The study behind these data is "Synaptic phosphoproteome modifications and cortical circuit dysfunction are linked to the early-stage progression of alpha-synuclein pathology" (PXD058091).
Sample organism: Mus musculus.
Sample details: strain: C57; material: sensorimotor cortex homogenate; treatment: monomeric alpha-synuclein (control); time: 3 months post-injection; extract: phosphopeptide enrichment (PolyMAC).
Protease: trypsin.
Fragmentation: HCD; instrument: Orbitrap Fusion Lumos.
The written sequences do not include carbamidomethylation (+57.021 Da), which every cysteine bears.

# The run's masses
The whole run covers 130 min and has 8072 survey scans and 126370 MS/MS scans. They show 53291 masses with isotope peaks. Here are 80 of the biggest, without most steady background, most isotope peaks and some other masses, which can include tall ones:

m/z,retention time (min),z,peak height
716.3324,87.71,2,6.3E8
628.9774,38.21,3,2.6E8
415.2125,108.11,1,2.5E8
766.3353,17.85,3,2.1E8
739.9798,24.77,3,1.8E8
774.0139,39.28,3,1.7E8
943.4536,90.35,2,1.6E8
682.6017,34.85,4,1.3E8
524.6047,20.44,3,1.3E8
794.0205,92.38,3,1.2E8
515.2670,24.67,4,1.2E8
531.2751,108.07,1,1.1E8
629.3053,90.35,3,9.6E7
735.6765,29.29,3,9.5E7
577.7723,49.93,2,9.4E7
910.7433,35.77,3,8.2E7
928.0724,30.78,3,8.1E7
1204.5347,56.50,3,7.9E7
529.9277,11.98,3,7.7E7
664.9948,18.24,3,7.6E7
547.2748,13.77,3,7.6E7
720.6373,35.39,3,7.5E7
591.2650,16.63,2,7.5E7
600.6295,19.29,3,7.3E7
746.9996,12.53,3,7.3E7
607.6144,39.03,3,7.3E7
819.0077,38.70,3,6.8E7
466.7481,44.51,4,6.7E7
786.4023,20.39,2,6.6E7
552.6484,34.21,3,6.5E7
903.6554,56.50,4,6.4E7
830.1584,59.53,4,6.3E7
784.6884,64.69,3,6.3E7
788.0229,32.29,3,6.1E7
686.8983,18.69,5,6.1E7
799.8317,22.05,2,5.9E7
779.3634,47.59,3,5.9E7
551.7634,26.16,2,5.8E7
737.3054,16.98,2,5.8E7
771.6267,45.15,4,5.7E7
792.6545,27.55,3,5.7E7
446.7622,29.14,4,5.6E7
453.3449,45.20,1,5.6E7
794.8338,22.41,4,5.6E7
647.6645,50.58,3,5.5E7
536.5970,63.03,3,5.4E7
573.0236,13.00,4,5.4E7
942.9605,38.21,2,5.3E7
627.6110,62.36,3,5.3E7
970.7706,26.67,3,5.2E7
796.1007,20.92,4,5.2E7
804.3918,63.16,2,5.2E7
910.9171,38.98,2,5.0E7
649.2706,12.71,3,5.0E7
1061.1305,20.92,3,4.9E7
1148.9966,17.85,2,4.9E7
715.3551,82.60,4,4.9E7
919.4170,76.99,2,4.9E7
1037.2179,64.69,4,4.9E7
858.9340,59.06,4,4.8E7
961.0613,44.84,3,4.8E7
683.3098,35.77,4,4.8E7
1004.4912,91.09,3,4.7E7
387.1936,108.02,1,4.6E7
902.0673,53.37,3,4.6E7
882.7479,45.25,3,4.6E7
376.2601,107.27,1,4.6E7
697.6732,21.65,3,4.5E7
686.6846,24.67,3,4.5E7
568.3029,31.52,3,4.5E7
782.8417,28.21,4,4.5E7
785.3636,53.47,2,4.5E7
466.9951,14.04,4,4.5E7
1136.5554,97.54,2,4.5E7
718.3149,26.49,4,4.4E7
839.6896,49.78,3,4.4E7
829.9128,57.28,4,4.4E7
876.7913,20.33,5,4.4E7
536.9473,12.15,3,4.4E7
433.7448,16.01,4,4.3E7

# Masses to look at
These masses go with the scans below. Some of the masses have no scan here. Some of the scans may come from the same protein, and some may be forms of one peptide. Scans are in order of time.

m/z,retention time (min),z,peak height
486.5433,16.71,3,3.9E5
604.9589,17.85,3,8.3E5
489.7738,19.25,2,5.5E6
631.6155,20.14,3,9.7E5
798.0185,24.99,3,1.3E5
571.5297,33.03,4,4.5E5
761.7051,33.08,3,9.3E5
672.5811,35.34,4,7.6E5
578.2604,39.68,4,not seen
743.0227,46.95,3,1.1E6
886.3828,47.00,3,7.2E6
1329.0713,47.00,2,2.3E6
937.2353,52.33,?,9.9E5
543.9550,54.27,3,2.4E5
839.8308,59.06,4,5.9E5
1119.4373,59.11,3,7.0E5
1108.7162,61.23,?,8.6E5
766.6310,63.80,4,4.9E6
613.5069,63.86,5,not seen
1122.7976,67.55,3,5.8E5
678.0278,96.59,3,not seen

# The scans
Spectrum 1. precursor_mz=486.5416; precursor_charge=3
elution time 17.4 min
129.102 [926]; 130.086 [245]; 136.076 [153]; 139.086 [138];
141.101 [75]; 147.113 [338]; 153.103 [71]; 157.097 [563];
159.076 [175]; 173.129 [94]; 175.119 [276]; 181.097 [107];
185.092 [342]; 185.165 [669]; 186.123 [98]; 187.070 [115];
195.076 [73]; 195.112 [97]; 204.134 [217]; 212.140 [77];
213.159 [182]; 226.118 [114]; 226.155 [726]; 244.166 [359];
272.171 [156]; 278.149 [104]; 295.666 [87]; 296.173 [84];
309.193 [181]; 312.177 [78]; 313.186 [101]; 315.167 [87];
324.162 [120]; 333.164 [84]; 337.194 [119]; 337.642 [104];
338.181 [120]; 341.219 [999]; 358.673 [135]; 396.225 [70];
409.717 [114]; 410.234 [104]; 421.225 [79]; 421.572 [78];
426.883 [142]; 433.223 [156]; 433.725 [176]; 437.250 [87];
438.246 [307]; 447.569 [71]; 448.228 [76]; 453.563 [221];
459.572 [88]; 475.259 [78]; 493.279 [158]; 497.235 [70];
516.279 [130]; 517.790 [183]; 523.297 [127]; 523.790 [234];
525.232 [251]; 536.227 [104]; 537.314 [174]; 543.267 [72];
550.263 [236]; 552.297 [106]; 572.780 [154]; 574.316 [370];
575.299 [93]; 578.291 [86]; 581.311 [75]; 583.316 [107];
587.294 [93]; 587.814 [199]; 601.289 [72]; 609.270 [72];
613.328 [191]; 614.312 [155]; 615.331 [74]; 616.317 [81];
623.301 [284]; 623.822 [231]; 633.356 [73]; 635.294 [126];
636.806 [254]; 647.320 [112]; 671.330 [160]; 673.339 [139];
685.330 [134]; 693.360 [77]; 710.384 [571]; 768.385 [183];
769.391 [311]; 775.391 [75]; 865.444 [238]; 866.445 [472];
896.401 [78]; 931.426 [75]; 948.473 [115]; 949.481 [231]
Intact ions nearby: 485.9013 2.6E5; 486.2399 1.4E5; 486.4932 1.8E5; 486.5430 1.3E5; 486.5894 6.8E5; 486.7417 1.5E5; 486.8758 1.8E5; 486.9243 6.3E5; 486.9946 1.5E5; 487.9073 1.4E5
Identified fragments: none
Best hit: no reliable match

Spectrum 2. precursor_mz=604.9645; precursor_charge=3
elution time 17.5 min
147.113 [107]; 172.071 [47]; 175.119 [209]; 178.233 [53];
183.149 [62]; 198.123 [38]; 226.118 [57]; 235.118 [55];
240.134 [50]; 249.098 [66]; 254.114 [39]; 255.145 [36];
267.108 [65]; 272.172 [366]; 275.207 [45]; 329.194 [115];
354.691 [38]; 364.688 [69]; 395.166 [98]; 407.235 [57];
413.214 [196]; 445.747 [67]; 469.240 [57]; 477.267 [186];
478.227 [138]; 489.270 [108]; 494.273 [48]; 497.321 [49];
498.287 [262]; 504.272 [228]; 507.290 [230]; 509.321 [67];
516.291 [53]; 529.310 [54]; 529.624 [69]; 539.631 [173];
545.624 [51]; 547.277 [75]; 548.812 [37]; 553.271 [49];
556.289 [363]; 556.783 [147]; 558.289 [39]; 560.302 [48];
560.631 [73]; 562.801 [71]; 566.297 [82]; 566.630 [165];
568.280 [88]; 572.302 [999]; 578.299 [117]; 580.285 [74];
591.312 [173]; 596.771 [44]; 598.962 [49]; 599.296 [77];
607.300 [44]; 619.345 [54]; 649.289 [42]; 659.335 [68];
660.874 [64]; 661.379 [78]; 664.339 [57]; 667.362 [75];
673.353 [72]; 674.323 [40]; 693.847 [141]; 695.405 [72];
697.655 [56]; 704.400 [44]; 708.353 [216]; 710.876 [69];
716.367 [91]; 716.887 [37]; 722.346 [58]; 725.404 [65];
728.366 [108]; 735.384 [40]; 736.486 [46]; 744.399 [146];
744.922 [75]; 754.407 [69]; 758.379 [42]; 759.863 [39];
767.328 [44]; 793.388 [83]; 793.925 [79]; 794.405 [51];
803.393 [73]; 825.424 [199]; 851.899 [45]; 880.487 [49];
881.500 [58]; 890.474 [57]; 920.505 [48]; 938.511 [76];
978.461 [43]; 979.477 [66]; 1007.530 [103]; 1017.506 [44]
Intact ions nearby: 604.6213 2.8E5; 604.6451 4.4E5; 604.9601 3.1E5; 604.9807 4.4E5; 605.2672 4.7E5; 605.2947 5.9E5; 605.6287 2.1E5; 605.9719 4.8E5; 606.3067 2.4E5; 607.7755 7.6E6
Identified fragments: 175.119 = y1 | 249.098 = b2-18 | 267.108 = b2 | 354.691 = b6^2 | 364.688 = y6^2 | 395.166 = b3 | 413.214 = y7^2 | 445.747 = b8-98^2 | 478.227 = y4 | 494.273 = b9-98^2 | 504.272 = y9-98^2 | 562.801 = b10-98^2 | 572.302 = precursor-98^3 | 580.285 = b5 | 591.312 = y5 | 598.962 = precursor-18^3 | 599.296 = precursor-17^3 | 619.345 = b11-98^2 | 659.335 = b11-18^2 | 660.874 = y12-98^2 | 661.379 = y12-98^2 isotope | 728.366 = y6 | 825.424 = y7 | 890.474 = b8-98 | 920.505 = y8-18 | 938.511 = y8 | 1007.530 = y9-98
Best hit: (+42.01)-SHQGKKS(+79.97)IPHITSDR (prob. 0.99)

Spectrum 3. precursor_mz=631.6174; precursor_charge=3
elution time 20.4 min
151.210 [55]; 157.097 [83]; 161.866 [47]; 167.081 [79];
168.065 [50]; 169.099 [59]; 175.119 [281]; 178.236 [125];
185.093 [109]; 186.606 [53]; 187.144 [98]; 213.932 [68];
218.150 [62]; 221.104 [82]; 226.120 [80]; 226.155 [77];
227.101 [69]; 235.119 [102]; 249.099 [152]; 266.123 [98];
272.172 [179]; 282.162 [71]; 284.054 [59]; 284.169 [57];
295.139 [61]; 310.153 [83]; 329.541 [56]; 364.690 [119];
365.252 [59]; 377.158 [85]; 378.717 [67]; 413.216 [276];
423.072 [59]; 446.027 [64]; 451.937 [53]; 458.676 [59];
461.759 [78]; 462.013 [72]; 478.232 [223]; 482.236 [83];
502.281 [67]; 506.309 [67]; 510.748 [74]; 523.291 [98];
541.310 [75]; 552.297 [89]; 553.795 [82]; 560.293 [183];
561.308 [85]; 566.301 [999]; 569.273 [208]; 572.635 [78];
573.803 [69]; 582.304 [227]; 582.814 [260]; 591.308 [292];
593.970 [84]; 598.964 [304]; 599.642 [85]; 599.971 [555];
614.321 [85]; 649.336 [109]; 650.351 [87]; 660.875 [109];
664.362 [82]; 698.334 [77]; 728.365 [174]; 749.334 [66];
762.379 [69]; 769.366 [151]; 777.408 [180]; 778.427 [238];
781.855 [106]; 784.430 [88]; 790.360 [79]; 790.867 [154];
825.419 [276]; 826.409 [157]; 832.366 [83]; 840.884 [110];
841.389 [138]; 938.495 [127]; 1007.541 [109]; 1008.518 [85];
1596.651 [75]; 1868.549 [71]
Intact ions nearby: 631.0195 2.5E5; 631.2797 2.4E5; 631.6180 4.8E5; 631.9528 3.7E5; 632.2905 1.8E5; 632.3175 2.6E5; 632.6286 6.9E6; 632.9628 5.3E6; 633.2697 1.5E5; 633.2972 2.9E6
Against scan 2, this peptide measures about 79.96 Da heavier. Shared peaks include scan 2's y1, y4, y5, y6, y6^2, y7, y7^2 and y8.
Identified fragments: 175.119 = y1 | 249.099 = b2-98 | 364.690 = y6^2 | 377.158 = b3-98 | 413.216 = y7^2 | 478.232 = y4 | 591.308 = y5 | 598.964 = precursor-98^3 | 660.875 = y12-98^2 | 728.365 = y6 | 825.419 = y7 | 938.495 = y8 | 1007.541 = y9-98
Best hit: (+42.01)-S(+79.97)HQGKKS(+79.97)IPHITSDR (prob. 0.99)

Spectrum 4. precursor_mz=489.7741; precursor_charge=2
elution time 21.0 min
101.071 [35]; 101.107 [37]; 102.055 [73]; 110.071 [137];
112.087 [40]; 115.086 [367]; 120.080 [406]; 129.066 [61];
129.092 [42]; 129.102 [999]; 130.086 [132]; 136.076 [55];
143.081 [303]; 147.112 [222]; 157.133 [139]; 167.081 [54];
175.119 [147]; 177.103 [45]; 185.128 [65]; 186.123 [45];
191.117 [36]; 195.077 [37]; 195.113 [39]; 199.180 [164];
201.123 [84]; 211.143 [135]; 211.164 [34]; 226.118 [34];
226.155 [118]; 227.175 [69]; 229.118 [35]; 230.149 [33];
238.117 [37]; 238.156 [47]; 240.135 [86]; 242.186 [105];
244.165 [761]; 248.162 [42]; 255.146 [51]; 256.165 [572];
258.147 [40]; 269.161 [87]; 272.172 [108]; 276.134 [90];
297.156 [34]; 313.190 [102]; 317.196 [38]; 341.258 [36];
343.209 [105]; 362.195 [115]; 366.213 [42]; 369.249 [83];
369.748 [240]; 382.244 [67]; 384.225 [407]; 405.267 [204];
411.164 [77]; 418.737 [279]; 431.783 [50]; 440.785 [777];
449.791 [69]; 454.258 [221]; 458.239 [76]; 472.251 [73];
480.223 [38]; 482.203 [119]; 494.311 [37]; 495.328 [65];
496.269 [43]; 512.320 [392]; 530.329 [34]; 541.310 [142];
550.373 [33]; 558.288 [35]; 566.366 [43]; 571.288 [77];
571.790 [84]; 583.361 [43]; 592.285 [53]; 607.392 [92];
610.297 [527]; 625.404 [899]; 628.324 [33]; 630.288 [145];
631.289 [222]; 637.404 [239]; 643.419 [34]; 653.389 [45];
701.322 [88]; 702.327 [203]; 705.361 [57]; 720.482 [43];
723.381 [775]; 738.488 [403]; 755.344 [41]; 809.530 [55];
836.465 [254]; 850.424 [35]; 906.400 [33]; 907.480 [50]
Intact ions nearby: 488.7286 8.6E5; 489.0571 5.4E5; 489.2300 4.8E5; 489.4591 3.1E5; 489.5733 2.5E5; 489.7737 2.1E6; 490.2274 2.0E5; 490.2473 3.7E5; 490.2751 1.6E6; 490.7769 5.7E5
Identified fragments: 101.107 = K immonium | 115.086 = a2 | 129.102 = y1-18 | 130.086 = y1-17 | 143.081 = b2 | 147.112 = y1 | 157.133 = int. AI-28 | 185.128 = int. AI | 199.180 = int. IL-28 | 226.155 = y2-18 | 227.175 = int. IL | 238.156 = b3-18 | 242.186 = int. LK | 244.165 = y2 | 256.165 = b3 | 313.190 = y3-98 | 362.195 = y6^2 | 369.249 = b4 | 369.748 = y7-98^2 | 384.225 = y4-98 | 405.267 = y8-98^2 | 411.164 = y3 | 418.737 = y7^2 | 440.785 = precursor-98^2 | 454.258 = y8^2 | 480.223 = int. LKAS(+79.97) | 482.203 = y4 | 512.320 = y5-98 | 550.373 = b6-18 | 592.285 = y5-18 | 610.297 = y5 | 625.404 = y6-98 | 637.404 = b7-98 | 723.381 = y6 | 738.488 = y7-98 | 809.530 = y8-98 | 836.465 = y7
Best hit: AAILKAS(+79.97)PK (prob. 0.99)

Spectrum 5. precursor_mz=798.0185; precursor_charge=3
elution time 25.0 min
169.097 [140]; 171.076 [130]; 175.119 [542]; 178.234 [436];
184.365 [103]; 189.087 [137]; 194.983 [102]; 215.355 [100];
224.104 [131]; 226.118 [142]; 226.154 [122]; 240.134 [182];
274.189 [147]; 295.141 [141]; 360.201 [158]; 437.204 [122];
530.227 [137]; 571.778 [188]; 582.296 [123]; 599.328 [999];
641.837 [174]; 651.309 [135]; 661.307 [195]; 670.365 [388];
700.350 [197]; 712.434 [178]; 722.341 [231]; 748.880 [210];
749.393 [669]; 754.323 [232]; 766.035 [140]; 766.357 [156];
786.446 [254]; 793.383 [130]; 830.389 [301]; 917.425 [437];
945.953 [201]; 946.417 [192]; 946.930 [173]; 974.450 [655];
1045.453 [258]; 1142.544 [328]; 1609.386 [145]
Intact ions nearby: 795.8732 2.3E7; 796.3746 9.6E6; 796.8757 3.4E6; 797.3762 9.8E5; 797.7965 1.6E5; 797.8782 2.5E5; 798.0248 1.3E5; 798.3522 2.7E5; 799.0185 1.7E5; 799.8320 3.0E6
Identified fragments: 169.097 = int. PA | 171.076 = b2-18 | 175.119 = y1 | 189.087 = b2 | 226.118 = int. GPA | 240.134 = int. PAA | 360.201 = y4 | 571.778 = y13^2 | 582.296 = y7-17 | 599.328 = y7 | 651.309 = b8-98 | 670.365 = y8 | 722.341 = b9-98 | 793.383 = b10-98 | 830.389 = y9 | 917.425 = y10 | 945.953 = y23-18^2 | 974.450 = y11 | 1142.544 = y13
Best hit: STAGS(+79.97)PPAAAGSGTGPAGSCAPAAGAGR (prob. 0.65); else STAGSPPAAAGS(+79.97)GTGPAGSCAPAAGAGR (prob. 0.15); else STAGSPPAAAGSGT(+79.97)GPAGSCAPAAGAGR (prob. 0.05)
Same sequence; the site is what is uncertain.

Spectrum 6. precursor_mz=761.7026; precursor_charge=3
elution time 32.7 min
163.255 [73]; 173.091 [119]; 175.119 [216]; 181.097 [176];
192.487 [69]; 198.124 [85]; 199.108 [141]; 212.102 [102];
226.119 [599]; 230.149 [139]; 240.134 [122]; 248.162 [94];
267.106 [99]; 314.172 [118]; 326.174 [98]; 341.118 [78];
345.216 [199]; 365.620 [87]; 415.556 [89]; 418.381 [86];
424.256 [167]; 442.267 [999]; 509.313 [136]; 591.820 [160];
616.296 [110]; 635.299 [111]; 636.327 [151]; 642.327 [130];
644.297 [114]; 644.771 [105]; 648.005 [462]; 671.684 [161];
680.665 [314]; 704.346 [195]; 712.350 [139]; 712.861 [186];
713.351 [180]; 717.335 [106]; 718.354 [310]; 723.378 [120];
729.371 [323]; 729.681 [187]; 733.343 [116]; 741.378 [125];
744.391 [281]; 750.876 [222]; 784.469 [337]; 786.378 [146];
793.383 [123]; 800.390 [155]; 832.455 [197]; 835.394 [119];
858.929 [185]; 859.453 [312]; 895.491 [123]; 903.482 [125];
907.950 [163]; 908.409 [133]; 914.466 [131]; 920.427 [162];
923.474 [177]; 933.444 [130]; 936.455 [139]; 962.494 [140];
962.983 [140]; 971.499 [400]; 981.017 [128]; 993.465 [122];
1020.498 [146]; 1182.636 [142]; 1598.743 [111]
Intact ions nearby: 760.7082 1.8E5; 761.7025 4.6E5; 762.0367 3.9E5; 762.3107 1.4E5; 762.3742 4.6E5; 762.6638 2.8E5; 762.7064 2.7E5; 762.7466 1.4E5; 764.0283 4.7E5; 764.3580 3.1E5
Identified fragments: 173.091 = b2 | 226.119 = b3-18 | 230.149 = y2-18 | 248.162 = y2 | 326.174 = int. VEP | 345.216 = y3 | 424.256 = y4-18 | 442.267 = y4 | 591.820 = y10^2 | 616.296 = b12-98^2 | 680.665 = y17^3 | 704.346 = y18^3 | 741.378 = int. PMRQVE | 744.391 = y13-98^2 | 793.383 = y13^2 | 907.950 = y15^2 | 971.499 = y17-98^2 | 1020.498 = y17^2 | 1182.636 = y10
Best hit: ATAPQTQHVS(+79.97)PMRQVEPPTK (prob. 0.99)

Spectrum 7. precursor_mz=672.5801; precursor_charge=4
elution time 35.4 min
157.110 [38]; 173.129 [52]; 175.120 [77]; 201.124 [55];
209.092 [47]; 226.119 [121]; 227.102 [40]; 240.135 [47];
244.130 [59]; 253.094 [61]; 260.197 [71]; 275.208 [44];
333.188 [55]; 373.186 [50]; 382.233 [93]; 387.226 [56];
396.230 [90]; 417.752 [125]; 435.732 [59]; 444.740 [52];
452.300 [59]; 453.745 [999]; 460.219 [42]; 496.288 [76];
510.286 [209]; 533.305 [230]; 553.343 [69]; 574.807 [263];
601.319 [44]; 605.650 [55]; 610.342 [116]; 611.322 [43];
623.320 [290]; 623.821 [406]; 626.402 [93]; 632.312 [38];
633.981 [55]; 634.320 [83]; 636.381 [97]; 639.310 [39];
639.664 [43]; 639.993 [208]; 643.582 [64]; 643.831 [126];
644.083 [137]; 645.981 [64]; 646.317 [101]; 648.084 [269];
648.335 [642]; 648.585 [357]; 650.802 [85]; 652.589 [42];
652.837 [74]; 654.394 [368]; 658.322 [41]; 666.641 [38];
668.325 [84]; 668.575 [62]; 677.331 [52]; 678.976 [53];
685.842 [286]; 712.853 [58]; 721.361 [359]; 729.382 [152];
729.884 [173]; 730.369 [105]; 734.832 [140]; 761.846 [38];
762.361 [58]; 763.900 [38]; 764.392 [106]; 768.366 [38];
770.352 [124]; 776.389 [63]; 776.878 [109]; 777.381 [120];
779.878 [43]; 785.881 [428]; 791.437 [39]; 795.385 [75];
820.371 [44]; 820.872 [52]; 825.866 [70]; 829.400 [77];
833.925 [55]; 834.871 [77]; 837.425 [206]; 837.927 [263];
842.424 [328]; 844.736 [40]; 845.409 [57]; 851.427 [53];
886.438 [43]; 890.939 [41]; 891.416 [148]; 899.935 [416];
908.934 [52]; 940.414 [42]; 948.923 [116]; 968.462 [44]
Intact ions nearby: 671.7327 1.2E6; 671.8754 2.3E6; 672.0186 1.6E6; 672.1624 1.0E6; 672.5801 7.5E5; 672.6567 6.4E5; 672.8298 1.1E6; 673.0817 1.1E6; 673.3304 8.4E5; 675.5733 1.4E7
Identified fragments: 157.110 = y1-18 | 173.129 = int. VT-28 | 175.120 = y1 | 201.124 = int. VT | 253.094 = int. HD | 333.188 = y3 | 387.226 = b7-18^2 | 396.230 = b7^2 | 444.740 = b8-18^2 | 452.300 = b4 | 453.745 = b8^2 | 510.286 = b9^2 | 533.305 = y5 | 553.343 = b5 | 574.807 = b10^2 | 601.319 = b11-18^2 | 626.402 = a6 | 636.381 = b6-18 | 648.084 = precursor-98^4 | 648.335 = y6 | 654.394 = b6 | 668.325 = precursor-17^4 | 668.575 = precursor-17^4 isotope | 685.842 = y13-98^2 | 721.361 = y14-98^2 | 734.832 = y13^2 | 761.846 = y14-17^2 | 770.352 = y14^2 | 776.389 = y7 | 785.881 = y15-98^2 | 825.866 = y15-18^2 | 834.871 = y15^2 | 842.424 = y16-98^2 | 845.409 = y8-98 | 891.416 = y16^2 | 899.935 = y17-98^2 | 940.414 = y17-17^2 | 948.923 = y17^2 | 968.462 = y18-98^2
Best hit: RPVVTTHDLEAPSRANS(+79.97)QDSLASR (prob. 0.80); else RPVVTTHDLEAPS(+79.97)RANSQDSLASR (prob. 0.15)
Same sequence; the site is what is uncertain.

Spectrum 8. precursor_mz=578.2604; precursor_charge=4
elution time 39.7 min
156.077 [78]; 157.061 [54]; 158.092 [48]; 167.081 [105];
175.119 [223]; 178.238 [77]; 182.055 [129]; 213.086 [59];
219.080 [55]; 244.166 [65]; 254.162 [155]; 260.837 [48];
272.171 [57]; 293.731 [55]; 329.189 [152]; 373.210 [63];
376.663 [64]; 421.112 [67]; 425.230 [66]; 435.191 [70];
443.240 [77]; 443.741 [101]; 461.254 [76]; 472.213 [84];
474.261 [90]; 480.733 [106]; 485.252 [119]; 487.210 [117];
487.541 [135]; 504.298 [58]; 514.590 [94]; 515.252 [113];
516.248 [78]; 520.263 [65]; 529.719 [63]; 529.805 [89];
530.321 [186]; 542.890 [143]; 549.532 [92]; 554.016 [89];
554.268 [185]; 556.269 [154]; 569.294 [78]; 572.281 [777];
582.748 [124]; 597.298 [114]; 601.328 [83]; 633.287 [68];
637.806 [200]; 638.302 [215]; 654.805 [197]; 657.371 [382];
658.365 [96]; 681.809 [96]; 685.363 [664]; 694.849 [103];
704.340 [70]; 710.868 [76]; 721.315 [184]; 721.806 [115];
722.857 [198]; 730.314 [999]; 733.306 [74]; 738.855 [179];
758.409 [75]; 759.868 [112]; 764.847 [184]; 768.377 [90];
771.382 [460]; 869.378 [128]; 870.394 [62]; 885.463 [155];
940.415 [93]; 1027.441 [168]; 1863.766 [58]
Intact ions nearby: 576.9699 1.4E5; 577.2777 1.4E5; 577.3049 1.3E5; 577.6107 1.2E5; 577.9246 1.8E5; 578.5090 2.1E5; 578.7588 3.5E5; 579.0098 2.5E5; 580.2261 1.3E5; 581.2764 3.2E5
Identified fragments: 158.092 = y1-17 | 175.119 = y1 | 435.191 = y6^2 | 474.261 = b10-98^2 | 485.252 = y3 | 542.890 = y13^3 | 554.268 = b6-17 | 572.281 = y4 | 582.748 = y9^2 | 633.287 = y10^2 | 681.809 = y11^2 | 764.847 = y13-98^2 | 869.378 = y6 | 940.415 = y7 | 1027.441 = y8
Best hit: GSRVNGLPS(+79.97)PTHSAHCSFYR (prob. 0.95)

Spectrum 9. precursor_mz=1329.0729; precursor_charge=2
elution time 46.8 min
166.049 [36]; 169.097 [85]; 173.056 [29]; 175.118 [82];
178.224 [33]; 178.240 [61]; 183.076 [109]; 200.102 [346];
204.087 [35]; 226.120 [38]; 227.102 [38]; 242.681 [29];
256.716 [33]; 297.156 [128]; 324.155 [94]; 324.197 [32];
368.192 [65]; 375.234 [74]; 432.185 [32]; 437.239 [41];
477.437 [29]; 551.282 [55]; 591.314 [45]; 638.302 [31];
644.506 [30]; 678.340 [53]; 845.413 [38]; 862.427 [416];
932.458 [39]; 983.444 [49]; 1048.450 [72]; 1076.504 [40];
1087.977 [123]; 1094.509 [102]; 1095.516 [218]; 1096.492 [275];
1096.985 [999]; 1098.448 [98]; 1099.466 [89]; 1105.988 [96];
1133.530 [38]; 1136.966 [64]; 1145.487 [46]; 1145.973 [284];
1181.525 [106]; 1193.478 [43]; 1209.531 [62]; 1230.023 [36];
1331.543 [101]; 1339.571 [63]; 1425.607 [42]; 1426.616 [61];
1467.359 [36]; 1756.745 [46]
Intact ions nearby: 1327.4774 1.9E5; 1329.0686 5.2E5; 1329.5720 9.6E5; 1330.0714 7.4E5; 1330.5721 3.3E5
Identified fragments: 175.118 = y1 | 183.076 = b2-17 | 200.102 = b2 | 297.156 = b3 | 324.155 = int. PPE | 368.192 = b4 | 375.234 = y3 | 437.239 = int. PPEL | 551.282 = int. PPELN | 678.340 = y6 | 862.427 = y8 | 1094.509 = y10-98 | 1096.492 = y20-98^2 | 1136.966 = y20-17^2 | 1209.531 = y11-98 | 1425.607 = y13-98 | 1426.616 = y13-98 isotope
Best hit: AQPAPPELNSESEDYS(+79.97)PSSSETVR (prob. 0.90)

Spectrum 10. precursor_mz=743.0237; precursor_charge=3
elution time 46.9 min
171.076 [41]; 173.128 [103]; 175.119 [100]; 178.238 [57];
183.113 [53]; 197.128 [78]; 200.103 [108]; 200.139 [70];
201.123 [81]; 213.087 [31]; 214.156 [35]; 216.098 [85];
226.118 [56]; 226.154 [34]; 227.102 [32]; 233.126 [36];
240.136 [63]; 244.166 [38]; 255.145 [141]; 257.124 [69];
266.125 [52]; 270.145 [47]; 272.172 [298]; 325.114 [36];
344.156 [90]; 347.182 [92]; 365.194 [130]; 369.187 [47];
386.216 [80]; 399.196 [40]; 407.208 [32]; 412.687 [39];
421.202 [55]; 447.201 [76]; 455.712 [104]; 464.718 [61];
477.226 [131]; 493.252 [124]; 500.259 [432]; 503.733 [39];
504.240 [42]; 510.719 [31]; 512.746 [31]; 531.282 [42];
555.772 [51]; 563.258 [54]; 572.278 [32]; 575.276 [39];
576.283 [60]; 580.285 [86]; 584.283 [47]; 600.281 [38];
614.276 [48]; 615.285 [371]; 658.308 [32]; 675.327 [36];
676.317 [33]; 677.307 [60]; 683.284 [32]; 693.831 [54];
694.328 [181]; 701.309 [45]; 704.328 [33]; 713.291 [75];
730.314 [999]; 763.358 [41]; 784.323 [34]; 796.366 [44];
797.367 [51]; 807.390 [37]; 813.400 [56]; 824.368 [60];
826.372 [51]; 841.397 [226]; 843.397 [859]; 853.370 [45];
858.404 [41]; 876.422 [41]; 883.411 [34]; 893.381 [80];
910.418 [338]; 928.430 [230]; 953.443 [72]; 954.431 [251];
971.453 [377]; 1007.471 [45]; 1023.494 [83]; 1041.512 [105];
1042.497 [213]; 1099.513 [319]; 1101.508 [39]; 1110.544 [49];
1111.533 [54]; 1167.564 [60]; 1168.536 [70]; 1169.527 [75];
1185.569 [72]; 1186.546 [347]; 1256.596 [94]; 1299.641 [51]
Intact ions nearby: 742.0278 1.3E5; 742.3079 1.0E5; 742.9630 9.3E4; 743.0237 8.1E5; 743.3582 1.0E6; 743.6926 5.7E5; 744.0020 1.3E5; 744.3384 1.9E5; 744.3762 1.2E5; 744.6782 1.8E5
Identified fragments: 173.128 = int. SL-28 | 175.119 = y1 | 183.113 = int. SL-18 | 200.103 = int. AQ | 200.139 = a2 | 201.123 = int. SL | 216.098 = int. QS | 255.145 = y2-17 | 257.124 = int. GAQ | 266.125 = int. HQ | 272.172 = y2 | 344.156 = int. SGAQ | 347.182 = b3-18 | 365.194 = b3 | 369.187 = y3-17 | 386.216 = y3 | 412.687 = b7-17^2 | 421.202 = b7^2 | 455.712 = b8-18^2 | 464.718 = b8^2 | 477.226 = y8-18^2 | 493.252 = b4 | 500.259 = y4 | 512.746 = b9-17^2 | 555.772 = b10-18^2 | 563.258 = b5-17 | 580.285 = b5 | 584.283 = b11-18^2 | 615.285 = y5 | 676.317 = b6-18 | 677.307 = b6-17 | 693.831 = y13^2 | 694.328 = b6 | 713.291 = y6-17 | 730.314 = y6 | 813.400 = a7 | 824.368 = b7-17 | 826.372 = y7-17 | 841.397 = b7 | 843.397 = y7 | 910.418 = b8-18 | 928.430 = b8 | 953.443 = y8-18 | 954.431 = y8-17 | 971.453 = y8 | 1023.494 = b9-18 | 1041.512 = b9 | 1042.497 = y9 | 1099.513 = y10 | 1110.544 = b10-18 | 1167.564 = b11-18 | 1168.536 = b11-17 | 1169.527 = y11-17 | 1185.569 = b11 | 1186.546 = y11 | 1256.596 = b12 | 1299.641 = y12
Best hit: NLHQSNFSLSGAQIDDNNPR (prob. 0.99)

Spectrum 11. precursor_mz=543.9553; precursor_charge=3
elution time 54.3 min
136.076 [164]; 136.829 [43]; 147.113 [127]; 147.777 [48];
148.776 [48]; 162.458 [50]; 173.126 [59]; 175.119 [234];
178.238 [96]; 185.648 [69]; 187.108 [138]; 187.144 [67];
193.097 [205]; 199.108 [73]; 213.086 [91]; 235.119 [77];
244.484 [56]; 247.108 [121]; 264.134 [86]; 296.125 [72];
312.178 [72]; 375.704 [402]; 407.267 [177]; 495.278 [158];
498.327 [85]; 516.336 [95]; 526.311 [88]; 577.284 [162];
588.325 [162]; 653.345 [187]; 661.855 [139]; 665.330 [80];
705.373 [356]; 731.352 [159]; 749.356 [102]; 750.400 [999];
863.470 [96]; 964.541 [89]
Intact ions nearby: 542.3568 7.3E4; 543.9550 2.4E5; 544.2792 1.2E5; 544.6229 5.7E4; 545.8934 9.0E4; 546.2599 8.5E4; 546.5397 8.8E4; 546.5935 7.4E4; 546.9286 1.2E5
Identified fragments: 136.076 = Y immonium | 175.119 = y1 | 264.134 = a2 | 312.178 = y2 | 375.704 = y6^2 | 653.345 = y5 | 749.356 = b7-18 | 750.400 = y6
Best hit: QYVGFATLPNQVHR (prob. 0.90)

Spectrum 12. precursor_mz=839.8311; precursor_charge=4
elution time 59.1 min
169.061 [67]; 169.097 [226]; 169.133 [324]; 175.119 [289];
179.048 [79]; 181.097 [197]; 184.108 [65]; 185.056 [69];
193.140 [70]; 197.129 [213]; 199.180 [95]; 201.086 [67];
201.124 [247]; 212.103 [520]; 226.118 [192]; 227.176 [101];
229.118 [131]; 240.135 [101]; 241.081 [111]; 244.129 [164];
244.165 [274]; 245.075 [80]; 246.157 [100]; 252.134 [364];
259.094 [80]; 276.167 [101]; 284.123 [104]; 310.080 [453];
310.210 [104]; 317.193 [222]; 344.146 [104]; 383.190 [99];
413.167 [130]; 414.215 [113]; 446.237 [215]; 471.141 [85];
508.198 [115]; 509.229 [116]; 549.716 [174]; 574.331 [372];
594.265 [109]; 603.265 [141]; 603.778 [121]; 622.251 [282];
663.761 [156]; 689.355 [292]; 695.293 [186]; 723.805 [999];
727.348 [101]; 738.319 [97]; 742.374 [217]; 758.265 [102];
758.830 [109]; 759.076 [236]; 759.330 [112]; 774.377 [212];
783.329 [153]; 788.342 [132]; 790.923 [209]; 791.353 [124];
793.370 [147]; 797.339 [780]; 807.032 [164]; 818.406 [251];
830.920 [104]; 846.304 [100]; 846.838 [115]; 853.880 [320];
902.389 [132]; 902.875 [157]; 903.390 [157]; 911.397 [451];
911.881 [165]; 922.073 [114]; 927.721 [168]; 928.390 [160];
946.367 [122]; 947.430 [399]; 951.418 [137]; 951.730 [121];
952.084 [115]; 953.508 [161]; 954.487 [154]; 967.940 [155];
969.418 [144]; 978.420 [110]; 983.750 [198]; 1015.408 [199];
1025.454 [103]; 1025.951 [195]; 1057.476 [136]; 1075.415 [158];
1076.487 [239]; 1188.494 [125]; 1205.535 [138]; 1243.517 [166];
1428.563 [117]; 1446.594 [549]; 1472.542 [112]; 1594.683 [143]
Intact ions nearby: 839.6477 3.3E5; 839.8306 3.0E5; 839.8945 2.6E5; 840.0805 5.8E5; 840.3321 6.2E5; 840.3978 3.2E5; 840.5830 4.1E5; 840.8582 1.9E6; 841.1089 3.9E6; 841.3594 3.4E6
Identified fragments: 169.097 = int. PA | 175.119 = y1 | 201.086 = int. AE | 201.124 = int. DI-28 | 212.103 = b3-98 | 229.118 = int. DI | 241.081 = int. EE-18 | 244.129 = int. DK | 245.075 = int. ED | 246.157 = y2 | 259.094 = int. EE | 310.080 = b3 | 317.193 = y3 | 344.146 = int. DID | 413.167 = int. PAED | 446.237 = y4 | 509.229 = b6-98 | 574.331 = y5 | 594.265 = y10-18^2 | 603.265 = y10^2 | 689.355 = y6 | 695.293 = y12-98^2 | 723.805 = y13-98^2 | 759.330 = y19^3 | 797.339 = y14-98^2 | 818.406 = y7 | 853.880 = y15-98^2 | 902.875 = y15^2 | 911.397 = y16-98^2 | 947.430 = y8 | 967.940 = y17-98^2 | 1025.454 = y18-98^2 | 1025.951 = y18-98^2 isotope | 1076.487 = y9 | 1188.494 = y10-17 | 1205.535 = y10 | 1446.594 = y13-98
Best hit: GAT(+79.97)PAEDDEDKDIDLFGS(+79.97)DEEEEDKEAAR (prob. 0.99)

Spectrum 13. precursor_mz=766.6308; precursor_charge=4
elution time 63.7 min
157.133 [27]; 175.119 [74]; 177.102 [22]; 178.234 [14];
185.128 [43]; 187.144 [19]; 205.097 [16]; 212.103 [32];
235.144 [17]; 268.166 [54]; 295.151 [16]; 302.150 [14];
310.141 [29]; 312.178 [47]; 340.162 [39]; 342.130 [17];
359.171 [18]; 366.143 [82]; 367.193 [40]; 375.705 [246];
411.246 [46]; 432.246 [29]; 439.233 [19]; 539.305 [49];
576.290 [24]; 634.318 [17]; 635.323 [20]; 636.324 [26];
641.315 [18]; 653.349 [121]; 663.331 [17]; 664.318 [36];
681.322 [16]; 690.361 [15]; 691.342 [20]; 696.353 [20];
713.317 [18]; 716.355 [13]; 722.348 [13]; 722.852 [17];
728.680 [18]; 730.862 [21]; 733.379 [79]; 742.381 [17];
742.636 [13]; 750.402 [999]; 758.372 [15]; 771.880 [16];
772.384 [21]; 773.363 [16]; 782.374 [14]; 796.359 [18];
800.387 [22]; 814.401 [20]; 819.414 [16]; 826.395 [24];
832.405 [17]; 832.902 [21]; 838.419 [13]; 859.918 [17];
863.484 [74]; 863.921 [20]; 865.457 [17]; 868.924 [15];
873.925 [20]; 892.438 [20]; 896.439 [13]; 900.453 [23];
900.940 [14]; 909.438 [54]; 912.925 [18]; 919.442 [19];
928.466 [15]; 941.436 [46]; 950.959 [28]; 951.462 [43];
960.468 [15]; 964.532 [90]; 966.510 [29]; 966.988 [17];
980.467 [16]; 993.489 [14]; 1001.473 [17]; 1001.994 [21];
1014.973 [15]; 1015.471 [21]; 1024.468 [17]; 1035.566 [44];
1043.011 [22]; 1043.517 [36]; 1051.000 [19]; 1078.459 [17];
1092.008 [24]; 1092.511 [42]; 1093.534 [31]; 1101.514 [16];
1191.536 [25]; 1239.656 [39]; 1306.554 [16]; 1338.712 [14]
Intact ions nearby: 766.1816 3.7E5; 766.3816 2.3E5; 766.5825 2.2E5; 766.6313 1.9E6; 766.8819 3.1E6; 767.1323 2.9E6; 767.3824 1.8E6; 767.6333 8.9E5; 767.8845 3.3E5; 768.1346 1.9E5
Against scan 11, this peptide measures about 1433.65 Da heavier. Recurring here: scan 11's y1, y2, y5, y6 and y6^2.
Identified fragments: 157.133 = a2 | 175.119 = y1 | 177.102 = int. GF-28 | 185.128 = b2 | 205.097 = int. GF | 212.103 = int. PN | 268.166 = b3-98 | 295.151 = y2-17 | 312.178 = y2 | 340.162 = int. PNQ | 342.130 = int. PED | 366.143 = b3 | 367.193 = y6-17^2 | 375.705 = y6^2 | 411.246 = y3 | 432.246 = y7^2 | 439.233 = int. PNQV | 539.305 = y4 | 576.290 = int. PNQVH | 636.324 = y5-17 | 653.349 = y5 | 733.379 = y6-17 | 750.402 = y6 | 814.401 = b14-98^2 | 863.484 = y7 | 892.438 = b16-98^2 | 912.925 = b15^2 | 928.466 = y16-17^2 | 941.436 = b16^2 | 960.468 = y24^3 | 964.532 = y8 | 980.467 = b9-98 | 1014.973 = b17^2 | 1015.471 = b17^2 isotope | 1035.566 = y9 | 1092.008 = b19-18^2 | 1092.511 = b19-17^2 | 1191.536 = b10 | 1239.656 = y11 | 1306.554 = b11
Best hit: LAT(+79.97)PEDKQDIDKQYVGFATLPNQVHR (prob. 0.99)

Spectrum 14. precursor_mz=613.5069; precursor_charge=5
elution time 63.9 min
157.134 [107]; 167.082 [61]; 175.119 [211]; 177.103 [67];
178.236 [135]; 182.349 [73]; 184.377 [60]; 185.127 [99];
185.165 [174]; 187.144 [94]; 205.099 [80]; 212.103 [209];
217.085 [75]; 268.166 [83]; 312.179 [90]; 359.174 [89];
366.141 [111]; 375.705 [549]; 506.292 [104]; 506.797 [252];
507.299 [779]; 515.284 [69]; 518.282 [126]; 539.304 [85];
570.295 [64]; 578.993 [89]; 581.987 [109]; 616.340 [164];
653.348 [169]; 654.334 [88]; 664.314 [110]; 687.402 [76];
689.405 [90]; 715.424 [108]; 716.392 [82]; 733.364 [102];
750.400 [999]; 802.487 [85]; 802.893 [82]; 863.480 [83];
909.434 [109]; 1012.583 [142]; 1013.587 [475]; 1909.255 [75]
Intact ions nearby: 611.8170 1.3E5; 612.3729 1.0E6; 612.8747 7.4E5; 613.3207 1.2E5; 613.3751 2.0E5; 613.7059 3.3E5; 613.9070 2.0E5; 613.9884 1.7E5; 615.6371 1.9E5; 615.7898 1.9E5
The same neutral mass as scan 13, at another charge and at about the same time. Recurring here: scan 13's b3, y1, y2, y4, y5, y6, y6^2 and y7.
Identified fragments: 157.134 = a2 | 175.119 = y1 | 185.127 = b2 | 268.166 = b3-98 | 312.179 = y2 | 366.141 = b3 | 375.705 = y6^2 | 518.282 = y9^2 | 539.304 = y4 | 653.348 = y5 | 733.364 = y6-17 | 750.400 = y6 | 863.480 = y7
Best hit: LAT(+79.97)PEDKQDIDKQYVGFATLPNQVHR (prob. 0.85)

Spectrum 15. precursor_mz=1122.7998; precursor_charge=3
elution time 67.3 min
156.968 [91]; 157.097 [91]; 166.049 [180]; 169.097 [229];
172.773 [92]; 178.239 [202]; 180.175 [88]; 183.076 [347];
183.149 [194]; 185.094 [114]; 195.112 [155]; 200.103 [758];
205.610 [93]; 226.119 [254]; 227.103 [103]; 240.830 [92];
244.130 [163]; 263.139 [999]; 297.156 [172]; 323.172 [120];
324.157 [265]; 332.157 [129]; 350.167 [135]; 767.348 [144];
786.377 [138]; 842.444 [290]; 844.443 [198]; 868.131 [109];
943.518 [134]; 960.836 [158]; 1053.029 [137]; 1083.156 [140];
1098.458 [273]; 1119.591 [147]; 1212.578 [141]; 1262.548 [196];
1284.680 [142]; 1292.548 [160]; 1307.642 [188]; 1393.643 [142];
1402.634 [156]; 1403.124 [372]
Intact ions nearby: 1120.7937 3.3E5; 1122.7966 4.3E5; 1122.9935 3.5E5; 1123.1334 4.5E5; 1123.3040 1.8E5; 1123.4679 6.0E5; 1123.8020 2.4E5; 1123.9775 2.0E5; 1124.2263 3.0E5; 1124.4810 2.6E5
Identified fragments: none
Best hit: no peptide assigned

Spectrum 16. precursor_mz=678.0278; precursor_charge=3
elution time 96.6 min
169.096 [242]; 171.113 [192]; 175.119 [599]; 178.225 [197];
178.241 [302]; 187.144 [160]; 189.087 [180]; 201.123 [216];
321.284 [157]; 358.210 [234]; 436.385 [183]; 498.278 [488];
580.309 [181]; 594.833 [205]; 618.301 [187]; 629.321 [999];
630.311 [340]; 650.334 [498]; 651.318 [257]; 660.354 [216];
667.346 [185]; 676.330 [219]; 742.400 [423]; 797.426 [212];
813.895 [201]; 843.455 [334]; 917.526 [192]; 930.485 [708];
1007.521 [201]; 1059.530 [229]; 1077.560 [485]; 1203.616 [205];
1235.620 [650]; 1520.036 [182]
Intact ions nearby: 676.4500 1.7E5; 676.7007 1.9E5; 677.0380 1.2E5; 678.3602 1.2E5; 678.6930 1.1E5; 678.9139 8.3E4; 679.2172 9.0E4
Identified fragments: 171.113 = b2 | 175.119 = y1 | 189.087 = int. ST | 201.123 = int. IS | 498.278 = y4 | 629.321 = y5 | 667.346 = b7-17 | 742.400 = y6 | 843.455 = y7 | 930.485 = y8 | 1059.530 = y9-18 | 1077.560 = y9 | 1235.620 = y11
Best hit: LGNTQGIISAFSTIMSVHR (prob. 0.99)

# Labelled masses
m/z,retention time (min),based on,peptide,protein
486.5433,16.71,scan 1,unknown,-
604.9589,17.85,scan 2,(+42.01)-SHQGKKS(+79.97)IPHITSDR,Crmp1
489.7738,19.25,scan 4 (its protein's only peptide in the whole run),AAILKAS(+79.97)PK,Rpl14 (rests on one peptide)
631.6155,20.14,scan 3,(+42.01)-S(+79.97)HQGKKS(+79.97)IPHITSDR,Crmp1
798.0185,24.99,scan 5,STAGS(+79.97)PPAAAGSGTGPAGSCAPAAGAGR (site uncertain),Glcci1
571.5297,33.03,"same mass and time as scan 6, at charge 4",ATAPQTQHVS(+79.97)PMRQVEPPTK,Eef1d
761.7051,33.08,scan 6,ATAPQTQHVS(+79.97)PMRQVEPPTK,Eef1d
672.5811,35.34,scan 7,RPVVTTHDLEAPSRANS(+79.97)QDSLASR (site uncertain),Map1s
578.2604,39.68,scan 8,GSRVNGLPS(+79.97)PTHSAHCSFYR,Dclk1
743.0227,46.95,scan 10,NLHQSNFSLSGAQIDDNNPR,Crmp1
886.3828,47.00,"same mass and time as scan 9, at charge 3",AQPAPPELNSESEDYS(+79.97)PSSSETVR,Dclk1
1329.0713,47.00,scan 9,AQPAPPELNSESEDYS(+79.97)PSSSETVR,Dclk1
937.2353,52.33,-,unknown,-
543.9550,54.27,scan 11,QYVGFATLPNQVHR,Septin5
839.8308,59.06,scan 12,GAT(+79.97)PAEDDEDKDIDLFGS(+79.97)DEEEEDKEAAR,Eef1d
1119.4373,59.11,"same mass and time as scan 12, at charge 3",GAT(+79.97)PAEDDEDKDIDLFGS(+79.97)DEEEEDKEAAR,Eef1d
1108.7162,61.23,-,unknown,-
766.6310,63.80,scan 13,LAT(+79.97)PEDKQDIDKQYVGFATLPNQVHR,Septin5
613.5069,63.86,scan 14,LAT(+79.97)PEDKQDIDKQYVGFATLPNQVHR,Septin5
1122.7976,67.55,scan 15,unknown,-
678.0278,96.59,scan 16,LGNTQGIISAFSTIMSVHR,Atp5po

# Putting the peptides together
- Scans 2, 3 and 10: 2 peptides of Dihydropyrimidinase-related protein 1 (Crmp1, P97427). These scans cover residues 2-16 and 533-552 of its 572 residues.
- Scans 6 and 12: 2 peptides of Elongation factor 1-delta (Eef1d, Q91VK2). These scans cover residues 119-138 and 140-168 of its 276 residues.
- Scans 8 and 9: 2 peptides of Serine/threonine-protein kinase DCLK1 (Dclk1, Q9JLM8). These scans cover residues 24-43 and 727-750 of its 756 residues.
- Scans 11, 13 and 14: 2 peptides of Septin-5 (Septin5, Q9Z2Q6). These scans cover residues 11-36 of its 369 residues.